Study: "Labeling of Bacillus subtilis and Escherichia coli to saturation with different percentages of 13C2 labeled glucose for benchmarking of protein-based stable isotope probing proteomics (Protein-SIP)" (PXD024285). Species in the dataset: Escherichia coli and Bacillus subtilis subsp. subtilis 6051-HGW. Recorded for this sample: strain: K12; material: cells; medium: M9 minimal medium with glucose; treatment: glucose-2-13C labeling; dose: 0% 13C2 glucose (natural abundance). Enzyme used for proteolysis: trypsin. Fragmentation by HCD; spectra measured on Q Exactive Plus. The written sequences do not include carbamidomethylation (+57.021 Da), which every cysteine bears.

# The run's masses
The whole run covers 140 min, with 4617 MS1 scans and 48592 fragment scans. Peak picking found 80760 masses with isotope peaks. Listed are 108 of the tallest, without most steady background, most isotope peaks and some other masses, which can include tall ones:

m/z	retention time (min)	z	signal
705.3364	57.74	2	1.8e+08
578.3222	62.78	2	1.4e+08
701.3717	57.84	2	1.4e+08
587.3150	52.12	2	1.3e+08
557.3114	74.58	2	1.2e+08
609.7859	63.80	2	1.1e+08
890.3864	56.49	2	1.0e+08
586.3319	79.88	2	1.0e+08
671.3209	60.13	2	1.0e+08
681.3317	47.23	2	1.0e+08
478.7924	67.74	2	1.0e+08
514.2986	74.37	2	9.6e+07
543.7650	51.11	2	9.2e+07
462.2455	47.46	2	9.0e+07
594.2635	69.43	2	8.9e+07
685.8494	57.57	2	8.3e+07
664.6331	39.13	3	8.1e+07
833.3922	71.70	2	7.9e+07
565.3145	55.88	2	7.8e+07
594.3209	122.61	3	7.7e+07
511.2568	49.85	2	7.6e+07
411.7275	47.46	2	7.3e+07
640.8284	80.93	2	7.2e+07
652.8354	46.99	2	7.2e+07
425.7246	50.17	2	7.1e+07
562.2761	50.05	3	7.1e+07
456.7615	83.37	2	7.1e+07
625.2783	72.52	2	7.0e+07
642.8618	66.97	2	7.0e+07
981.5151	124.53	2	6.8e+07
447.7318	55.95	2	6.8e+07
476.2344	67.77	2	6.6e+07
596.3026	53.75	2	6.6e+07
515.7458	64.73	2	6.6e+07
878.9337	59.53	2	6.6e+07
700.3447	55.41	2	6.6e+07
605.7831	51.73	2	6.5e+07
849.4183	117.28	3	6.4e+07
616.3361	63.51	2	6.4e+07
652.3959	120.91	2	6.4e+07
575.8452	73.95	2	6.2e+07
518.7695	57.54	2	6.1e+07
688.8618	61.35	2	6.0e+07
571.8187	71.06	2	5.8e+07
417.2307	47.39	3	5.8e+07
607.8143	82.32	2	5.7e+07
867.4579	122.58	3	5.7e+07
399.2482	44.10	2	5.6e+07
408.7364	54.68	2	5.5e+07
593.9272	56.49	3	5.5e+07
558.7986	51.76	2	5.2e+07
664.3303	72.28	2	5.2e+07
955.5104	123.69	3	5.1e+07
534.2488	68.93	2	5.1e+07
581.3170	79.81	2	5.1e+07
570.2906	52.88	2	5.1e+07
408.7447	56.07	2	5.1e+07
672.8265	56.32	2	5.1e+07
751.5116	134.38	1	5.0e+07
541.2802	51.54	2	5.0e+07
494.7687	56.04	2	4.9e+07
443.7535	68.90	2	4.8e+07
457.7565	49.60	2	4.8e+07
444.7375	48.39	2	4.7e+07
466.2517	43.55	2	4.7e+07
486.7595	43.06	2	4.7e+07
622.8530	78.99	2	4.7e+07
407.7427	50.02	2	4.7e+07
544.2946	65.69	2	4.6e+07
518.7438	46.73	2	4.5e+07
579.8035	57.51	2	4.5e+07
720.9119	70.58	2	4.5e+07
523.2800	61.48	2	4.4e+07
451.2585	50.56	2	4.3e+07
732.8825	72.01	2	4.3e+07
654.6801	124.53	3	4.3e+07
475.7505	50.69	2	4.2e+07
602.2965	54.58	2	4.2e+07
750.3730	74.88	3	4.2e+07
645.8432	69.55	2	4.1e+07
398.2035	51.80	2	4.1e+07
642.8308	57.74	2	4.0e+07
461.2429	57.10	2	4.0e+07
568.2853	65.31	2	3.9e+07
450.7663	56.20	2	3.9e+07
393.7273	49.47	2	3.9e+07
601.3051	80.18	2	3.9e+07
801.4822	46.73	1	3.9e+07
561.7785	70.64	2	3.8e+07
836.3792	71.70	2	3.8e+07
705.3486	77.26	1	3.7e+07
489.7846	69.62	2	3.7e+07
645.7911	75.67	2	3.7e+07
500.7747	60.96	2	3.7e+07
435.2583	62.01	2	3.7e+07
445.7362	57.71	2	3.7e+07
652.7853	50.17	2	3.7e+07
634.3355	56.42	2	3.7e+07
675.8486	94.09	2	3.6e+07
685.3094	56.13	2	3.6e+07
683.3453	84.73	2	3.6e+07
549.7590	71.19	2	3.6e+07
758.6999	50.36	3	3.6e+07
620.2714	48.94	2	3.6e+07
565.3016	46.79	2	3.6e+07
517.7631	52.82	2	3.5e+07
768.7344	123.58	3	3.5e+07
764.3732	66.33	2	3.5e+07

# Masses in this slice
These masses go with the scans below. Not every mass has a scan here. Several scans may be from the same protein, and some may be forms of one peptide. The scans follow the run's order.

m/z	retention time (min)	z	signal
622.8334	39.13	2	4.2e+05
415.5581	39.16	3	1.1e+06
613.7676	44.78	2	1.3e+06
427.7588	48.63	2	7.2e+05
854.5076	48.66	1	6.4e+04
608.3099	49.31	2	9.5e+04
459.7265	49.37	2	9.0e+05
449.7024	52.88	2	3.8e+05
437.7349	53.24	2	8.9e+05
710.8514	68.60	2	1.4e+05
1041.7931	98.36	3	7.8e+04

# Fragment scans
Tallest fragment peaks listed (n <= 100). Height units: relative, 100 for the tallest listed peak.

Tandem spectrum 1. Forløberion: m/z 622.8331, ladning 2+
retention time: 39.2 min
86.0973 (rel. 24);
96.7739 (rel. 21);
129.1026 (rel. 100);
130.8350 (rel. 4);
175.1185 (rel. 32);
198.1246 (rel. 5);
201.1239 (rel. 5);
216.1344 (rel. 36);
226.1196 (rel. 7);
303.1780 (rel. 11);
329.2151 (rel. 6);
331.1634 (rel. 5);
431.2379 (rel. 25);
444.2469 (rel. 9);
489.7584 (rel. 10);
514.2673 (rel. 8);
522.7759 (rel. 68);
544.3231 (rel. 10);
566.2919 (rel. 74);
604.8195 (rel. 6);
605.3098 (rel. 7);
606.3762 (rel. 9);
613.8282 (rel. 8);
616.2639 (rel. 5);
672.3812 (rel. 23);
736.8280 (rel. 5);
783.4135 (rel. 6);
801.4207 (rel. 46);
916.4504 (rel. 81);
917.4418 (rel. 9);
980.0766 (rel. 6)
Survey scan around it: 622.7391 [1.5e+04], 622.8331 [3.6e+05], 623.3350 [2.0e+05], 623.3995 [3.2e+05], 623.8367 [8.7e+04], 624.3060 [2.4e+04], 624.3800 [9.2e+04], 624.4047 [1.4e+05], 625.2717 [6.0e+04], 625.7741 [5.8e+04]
First choice: LSKDEQLQQR, probability 99%
From: Flagellar M-ring protein (fliF, P25798)
Assigned peaks: 86.0973 immonium L/I; 175.1185 y1; 198.1246 internal SK-H2O; 201.1239 b2; 216.1344 internal SK; 303.1780 y2; 329.2151 b3; 331.1634 internal SKD; 431.2379 y3; 444.2469 b4; 514.2673 y8-NH3++; 522.7759 y8++; 544.3231 y4; 566.2919 y9++; 613.8282 p-H2O++; 672.3812 y5; 783.4135 y6-H2O; 801.4207 y6; 916.4504 y7

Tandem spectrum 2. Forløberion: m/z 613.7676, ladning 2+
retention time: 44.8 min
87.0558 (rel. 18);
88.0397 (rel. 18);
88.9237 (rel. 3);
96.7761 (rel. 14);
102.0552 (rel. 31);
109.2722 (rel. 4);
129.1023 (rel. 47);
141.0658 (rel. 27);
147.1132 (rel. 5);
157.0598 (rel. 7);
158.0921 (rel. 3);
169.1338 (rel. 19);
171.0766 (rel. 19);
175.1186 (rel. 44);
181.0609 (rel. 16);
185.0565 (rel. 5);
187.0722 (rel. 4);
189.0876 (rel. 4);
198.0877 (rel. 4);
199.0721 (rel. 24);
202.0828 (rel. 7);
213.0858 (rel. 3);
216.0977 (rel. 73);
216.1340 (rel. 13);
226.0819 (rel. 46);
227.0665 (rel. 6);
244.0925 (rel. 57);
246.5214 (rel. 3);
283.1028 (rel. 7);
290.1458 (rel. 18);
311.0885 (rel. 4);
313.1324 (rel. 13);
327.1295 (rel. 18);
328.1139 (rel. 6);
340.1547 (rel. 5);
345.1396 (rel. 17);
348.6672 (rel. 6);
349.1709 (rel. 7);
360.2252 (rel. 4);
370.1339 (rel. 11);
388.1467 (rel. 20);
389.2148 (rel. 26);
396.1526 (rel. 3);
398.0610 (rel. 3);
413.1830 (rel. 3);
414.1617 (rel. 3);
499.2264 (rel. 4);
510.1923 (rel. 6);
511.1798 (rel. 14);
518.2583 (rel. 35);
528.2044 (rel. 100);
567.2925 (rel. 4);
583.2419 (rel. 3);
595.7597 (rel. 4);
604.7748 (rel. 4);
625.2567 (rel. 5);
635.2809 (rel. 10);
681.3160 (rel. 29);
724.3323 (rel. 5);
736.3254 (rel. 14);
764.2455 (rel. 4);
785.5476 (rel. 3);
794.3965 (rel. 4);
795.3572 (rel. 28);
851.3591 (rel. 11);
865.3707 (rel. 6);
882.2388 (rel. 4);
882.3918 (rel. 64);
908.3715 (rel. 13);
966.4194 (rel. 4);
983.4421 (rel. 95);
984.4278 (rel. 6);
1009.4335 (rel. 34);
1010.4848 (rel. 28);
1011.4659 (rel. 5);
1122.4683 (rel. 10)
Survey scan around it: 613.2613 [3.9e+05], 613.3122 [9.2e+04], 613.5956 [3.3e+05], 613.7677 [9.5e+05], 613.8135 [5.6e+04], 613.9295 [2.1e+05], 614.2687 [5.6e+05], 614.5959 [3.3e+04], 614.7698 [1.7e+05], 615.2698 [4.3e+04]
First choice: NETSNYEVDR, probability 99%
From: Flagellar M-ring protein (fliF, P25798)
Assigned peaks: 87.0558 a1; 88.0397 immonium D; 102.0552 immonium E; 158.0921 y1-NH3; 171.0766 internal TS-H2O; 175.1186 y1; 189.0876 internal TS; 202.0828 internal SN; 216.0977 a2; 226.0819 b2-H2O; 227.0665 b2-NH3; 244.0925 b2; 290.1458 y2; 327.1295 b3-H2O; 328.1139 b3-NH3; 345.1396 b3; 389.2148 y3; 414.1617 b4-H2O; 518.2583 y4; 528.2044 b5-H2O; 681.3160 y5; 795.3572 y6; 865.3707 y7-NH3; 882.3918 y7; 966.4194 y8-NH3; 983.4421 y8

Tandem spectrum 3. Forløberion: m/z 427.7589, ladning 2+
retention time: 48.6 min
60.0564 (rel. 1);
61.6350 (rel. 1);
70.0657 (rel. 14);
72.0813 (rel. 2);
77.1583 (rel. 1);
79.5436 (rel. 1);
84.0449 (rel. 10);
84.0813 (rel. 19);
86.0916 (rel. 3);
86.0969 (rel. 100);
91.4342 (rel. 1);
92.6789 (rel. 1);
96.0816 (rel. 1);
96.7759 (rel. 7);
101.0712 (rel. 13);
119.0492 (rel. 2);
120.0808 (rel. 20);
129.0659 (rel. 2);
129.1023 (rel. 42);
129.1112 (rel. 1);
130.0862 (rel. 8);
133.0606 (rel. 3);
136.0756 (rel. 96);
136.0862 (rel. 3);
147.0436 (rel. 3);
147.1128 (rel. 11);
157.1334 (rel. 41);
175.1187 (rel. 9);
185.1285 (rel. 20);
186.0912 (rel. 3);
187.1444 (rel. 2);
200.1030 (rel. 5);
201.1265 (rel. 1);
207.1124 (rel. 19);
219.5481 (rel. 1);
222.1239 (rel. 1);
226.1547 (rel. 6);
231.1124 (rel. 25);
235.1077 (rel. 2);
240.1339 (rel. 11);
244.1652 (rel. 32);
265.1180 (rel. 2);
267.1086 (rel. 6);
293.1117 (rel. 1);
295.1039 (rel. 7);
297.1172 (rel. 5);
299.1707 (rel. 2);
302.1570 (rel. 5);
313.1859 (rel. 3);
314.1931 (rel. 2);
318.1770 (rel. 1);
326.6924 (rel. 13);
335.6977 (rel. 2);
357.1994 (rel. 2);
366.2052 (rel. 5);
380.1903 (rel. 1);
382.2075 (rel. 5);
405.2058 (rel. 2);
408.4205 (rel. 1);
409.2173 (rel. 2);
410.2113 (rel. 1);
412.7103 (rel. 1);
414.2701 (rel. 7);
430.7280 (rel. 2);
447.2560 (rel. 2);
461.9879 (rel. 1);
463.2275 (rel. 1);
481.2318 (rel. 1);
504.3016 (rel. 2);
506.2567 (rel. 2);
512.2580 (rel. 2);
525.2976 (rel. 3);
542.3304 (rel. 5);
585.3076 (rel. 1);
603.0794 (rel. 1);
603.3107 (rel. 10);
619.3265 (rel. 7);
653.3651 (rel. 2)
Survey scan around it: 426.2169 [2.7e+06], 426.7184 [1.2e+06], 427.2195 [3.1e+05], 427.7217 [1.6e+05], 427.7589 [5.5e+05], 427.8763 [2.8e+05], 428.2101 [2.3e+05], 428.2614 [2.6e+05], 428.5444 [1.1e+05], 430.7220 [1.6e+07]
First choice: LAQQGLPK, probability 98%
From: Flagellar M-ring protein (fliF, P25798)
Assigned peaks: 70.0657 immonium P; 84.0449 immonium Q-NH3; 84.0813 immonium K-NH3; 86.0969 immonium L/I; 101.0712 immonium Q; 129.1023 y1-H2O; 130.0862 y1-NH3; 147.1128 y1; 157.1334 a2; 185.1285 b2; 226.1547 y2-H2O; 244.1652 y2; 299.1707 internal QGL; 313.1859 b3; 335.6977 y6++; 414.2701 y4; 525.2976 y5-NH3; 542.3304 y5; 653.3651 y6-NH3

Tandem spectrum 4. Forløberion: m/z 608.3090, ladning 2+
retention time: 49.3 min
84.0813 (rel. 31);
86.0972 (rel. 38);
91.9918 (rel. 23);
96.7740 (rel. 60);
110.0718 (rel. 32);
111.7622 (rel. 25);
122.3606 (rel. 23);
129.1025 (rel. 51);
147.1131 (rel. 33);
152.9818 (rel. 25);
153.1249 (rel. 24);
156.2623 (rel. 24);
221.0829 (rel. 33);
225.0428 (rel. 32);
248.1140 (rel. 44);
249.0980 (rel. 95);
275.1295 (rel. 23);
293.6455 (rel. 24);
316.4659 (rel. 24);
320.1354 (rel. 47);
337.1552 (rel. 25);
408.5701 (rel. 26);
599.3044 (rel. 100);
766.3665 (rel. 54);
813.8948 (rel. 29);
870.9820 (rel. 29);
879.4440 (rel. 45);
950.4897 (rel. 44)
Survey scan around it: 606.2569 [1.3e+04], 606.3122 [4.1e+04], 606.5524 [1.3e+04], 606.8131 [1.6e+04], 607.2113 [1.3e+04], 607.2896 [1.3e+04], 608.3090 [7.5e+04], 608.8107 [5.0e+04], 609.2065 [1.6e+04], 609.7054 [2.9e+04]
First choice: QHALFSEQQK, probability 90%
From: Regulatory ATPase RavA (ravA, P31473)
Assigned peaks: 84.0813 immonium K-NH3; 86.0972 immonium L/I; 110.0718 immonium H; 129.1025 y1-H2O; 147.1131 y1; 248.1140 b2-H2O; 249.0980 b2-NH3; 320.1354 b3-NH3; 337.1552 b3; 599.3044 p-H2O++; 766.3665 y6; 879.4440 y7; 950.4897 y8

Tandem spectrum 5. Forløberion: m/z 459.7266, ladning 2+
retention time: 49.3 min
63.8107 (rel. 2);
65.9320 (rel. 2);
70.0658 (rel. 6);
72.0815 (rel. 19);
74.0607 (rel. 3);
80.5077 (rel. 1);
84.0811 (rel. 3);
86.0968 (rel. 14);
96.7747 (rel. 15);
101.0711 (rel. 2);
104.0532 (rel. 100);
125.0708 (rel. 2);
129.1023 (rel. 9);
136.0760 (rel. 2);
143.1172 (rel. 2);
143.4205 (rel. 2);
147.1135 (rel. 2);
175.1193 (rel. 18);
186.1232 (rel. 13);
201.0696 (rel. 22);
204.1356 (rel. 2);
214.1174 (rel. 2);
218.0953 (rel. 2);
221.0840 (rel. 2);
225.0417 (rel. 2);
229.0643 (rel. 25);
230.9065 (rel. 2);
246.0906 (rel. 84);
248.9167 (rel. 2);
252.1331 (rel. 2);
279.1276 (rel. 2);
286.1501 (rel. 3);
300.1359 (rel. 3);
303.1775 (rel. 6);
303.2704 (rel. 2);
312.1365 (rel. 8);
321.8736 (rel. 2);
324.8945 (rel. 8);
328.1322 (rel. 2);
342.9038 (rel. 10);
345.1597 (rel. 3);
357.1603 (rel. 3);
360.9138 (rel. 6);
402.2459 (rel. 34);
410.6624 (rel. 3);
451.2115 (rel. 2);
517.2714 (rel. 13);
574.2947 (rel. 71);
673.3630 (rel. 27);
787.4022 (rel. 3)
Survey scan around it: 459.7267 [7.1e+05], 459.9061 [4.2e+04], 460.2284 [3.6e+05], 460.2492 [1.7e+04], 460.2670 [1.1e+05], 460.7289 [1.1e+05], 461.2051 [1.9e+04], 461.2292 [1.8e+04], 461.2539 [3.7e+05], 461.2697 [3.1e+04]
First choice: MNVGDVQR, probability 99%
From: Flagellar M-ring protein (fliF, P25798)
Assigned peaks: 72.0815 immonium V; 101.0711 immonium Q; 104.0532 immonium M; 175.1193 y1; 186.1232 internal NV-CO; 214.1174 internal NV; 218.0953 a2; 229.0643 b2-NH3; 246.0906 b2; 286.1501 y2-NH3; 303.1775 y2; 328.1322 b3-NH3; 345.1597 b3; 402.2459 y3; 451.2115 p-NH3++; 517.2714 y4; 574.2947 y5; 673.3630 y6; 787.4022 y7

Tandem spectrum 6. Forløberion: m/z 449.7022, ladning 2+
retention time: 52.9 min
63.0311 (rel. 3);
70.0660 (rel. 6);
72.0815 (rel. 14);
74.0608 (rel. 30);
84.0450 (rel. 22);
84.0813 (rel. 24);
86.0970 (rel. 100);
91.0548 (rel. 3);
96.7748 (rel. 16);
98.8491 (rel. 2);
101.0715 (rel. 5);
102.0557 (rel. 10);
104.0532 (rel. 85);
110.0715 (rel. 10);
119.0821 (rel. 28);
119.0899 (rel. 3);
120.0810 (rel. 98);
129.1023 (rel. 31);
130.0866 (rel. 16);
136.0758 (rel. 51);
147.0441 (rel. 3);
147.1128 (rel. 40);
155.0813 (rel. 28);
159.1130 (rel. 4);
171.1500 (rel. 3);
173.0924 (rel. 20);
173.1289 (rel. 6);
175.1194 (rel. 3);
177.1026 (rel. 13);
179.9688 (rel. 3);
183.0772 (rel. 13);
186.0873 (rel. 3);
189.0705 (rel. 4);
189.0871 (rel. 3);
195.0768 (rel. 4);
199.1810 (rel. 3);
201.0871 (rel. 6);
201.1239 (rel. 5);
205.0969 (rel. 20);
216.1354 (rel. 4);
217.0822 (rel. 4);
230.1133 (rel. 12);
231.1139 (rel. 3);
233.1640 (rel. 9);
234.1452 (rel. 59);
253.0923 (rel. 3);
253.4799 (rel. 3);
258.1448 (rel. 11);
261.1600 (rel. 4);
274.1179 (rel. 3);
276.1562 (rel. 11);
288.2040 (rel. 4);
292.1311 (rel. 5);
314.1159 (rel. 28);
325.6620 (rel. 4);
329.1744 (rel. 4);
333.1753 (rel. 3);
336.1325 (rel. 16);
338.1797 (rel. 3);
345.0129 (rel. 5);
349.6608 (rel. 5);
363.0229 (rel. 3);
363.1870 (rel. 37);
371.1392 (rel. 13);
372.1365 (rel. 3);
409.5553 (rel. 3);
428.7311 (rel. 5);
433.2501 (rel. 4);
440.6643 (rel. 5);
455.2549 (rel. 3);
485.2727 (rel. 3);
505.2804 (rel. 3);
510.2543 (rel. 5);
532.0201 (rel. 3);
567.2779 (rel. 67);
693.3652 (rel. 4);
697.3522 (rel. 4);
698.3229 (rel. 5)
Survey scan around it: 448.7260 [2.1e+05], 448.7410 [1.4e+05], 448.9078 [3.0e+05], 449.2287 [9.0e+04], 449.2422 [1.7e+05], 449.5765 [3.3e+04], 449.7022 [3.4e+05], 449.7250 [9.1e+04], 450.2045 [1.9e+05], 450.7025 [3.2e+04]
First choice: EAMGFSEK, probability 99%
From: Flagellar M-ring protein (fliF, P25798)
Assigned peaks: 84.0450 immonium E-H2O; 84.0813 immonium K-NH3; 102.0557 a1; 104.0532 immonium M; 120.0810 immonium F; 129.1023 y1-H2O; 130.0866 y1-NH3; 147.1128 y1; 173.0924 a2; 177.1026 internal GF-CO; 183.0772 b2-H2O; 189.0705 internal MG; 189.0871 internal SE-CO; 201.0871 b2; 205.0969 internal GF; 217.0822 internal SE; 258.1448 y2-H2O; 274.1179 internal GFS-H2O; 276.1562 y2; 292.1311 internal GFS; 314.1159 b3-H2O; 349.6608 y6++; 363.1870 y3; 371.1392 b4-H2O; 510.2543 y4; 567.2779 y5; 698.3229 y6

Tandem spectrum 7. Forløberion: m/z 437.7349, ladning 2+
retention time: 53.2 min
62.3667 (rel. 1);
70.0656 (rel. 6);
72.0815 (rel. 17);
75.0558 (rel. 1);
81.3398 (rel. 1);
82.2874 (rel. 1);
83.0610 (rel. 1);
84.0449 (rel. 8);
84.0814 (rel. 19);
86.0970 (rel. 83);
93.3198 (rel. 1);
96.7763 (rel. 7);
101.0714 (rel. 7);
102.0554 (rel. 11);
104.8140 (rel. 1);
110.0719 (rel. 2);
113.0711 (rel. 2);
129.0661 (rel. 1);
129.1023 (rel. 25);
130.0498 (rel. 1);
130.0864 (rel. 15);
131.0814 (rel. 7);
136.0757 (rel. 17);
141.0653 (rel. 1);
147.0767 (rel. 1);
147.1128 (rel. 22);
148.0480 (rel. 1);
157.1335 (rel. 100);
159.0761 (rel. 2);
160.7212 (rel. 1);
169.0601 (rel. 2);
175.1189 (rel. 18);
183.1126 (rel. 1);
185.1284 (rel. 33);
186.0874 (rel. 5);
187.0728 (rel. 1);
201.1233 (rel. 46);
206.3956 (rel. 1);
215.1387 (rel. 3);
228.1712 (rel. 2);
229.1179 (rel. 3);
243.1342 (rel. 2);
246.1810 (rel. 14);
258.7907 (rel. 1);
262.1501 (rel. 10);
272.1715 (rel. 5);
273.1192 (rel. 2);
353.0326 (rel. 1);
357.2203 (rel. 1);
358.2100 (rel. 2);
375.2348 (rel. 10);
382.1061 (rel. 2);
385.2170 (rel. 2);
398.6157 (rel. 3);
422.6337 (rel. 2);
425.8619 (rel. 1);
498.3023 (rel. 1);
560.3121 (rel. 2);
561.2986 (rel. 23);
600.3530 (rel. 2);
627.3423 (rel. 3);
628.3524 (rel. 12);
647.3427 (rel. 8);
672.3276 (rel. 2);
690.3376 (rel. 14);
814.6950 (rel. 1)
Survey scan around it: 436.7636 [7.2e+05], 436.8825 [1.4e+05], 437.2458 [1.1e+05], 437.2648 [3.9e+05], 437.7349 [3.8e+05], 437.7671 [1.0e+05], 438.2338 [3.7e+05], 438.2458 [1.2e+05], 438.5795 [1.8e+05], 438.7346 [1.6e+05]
First choice: ALEGELSR, probability 98%
From: Flagellar M-ring protein (fliF, P25798)
Assigned peaks: 84.0449 immonium E-H2O; 86.0970 immonium L/I; 102.0554 immonium E; 157.1335 a2; 159.0761 internal EG-CO; 169.0601 internal EG-H2O; 175.1189 y1; 183.1126 internal LS-H2O; 185.1284 b2; 187.0728 internal EG; 201.1233 internal LS; 215.1387 internal LE-CO; 243.1342 internal LE; 262.1501 y2; 357.2203 y3-H2O; 358.2100 y3-NH3; 375.2348 y3; 561.2986 y5; 672.3276 y6-H2O; 690.3376 y6

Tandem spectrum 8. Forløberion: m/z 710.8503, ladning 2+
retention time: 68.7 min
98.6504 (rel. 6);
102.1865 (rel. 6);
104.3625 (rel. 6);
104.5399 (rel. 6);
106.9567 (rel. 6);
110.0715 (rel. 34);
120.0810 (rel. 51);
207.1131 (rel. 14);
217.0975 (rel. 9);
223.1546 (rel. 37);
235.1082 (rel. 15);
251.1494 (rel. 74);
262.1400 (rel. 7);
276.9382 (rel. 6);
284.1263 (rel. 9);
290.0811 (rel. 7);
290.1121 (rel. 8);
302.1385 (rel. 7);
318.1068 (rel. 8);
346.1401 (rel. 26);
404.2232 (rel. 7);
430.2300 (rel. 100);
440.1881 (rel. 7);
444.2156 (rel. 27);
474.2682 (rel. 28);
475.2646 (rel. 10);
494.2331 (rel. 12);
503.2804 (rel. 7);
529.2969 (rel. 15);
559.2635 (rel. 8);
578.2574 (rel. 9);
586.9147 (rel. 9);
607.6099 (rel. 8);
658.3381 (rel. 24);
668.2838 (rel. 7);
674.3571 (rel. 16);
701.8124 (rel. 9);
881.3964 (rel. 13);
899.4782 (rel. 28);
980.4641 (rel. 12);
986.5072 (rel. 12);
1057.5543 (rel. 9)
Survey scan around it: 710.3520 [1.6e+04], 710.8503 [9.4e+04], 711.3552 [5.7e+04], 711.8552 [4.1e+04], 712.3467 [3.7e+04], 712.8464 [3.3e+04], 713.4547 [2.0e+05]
First choice: FSEASGAIEVPADK, probability 99%
From: Flagellar M-ring protein (fliF, P25798)
Assigned peaks: 120.0810 immonium F; 207.1131 a2; 217.0975 b2-H2O; 235.1082 b2; 262.1400 y2; 284.1263 internal PAD; 346.1401 b3-H2O; 430.2300 y4; 529.2969 y5; 658.3381 y6; 899.4782 y9; 986.5072 y10; 1057.5543 y11

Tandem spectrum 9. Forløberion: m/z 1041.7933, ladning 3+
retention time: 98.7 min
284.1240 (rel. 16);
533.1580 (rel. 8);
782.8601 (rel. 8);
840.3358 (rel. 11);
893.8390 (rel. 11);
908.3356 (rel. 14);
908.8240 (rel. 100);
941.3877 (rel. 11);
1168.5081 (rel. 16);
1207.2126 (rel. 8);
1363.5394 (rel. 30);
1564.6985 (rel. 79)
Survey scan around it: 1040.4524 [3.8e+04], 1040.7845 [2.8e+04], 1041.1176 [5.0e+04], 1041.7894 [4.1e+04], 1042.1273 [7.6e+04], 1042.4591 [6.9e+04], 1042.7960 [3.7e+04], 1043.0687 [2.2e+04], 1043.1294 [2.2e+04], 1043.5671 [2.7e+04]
First choice: SMLTSQQDENDNPVPDALQVTDEEYER, probability 60%
From: Regulatory ATPase RavA (ravA, P31473), if the peptide is right
Assigned peaks: 284.1240 internal PDA; 782.8601 y13++; 840.3358 y6; 941.3877 y7; 1168.5081 y9; 1363.5394 b12; 1564.6985 y13

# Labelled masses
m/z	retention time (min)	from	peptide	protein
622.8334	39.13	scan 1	LSKDEQLQQR	fliF
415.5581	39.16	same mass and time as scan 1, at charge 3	LSKDEQLQQR	fliF
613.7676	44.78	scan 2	NETSNYEVDR	fliF
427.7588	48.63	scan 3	LAQQGLPK	fliF
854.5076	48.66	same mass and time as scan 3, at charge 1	LAQQGLPK	fliF
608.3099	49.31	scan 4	QHALFSEQQK	ravA
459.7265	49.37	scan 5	MNVGDVQR	fliF
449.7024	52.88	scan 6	EAMGFSEK	fliF
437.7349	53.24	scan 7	ALEGELSR	fliF
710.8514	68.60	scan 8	FSEASGAIEVPADK	fliF
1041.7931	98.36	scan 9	SMLTSQQDENDNPVPDALQVTDEEYER (uncertain)	ravA, if the peptide is right

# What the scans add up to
- Scans 1, 2, 3, 5, 6, 7 and 8: 7 peptides of Flagellar M-ring protein (fliF, P25798). These scans cover residues 76-89, 97-104, 132-139, 353-362, 369-376, 410-417 and 504-513 of its 552 residues.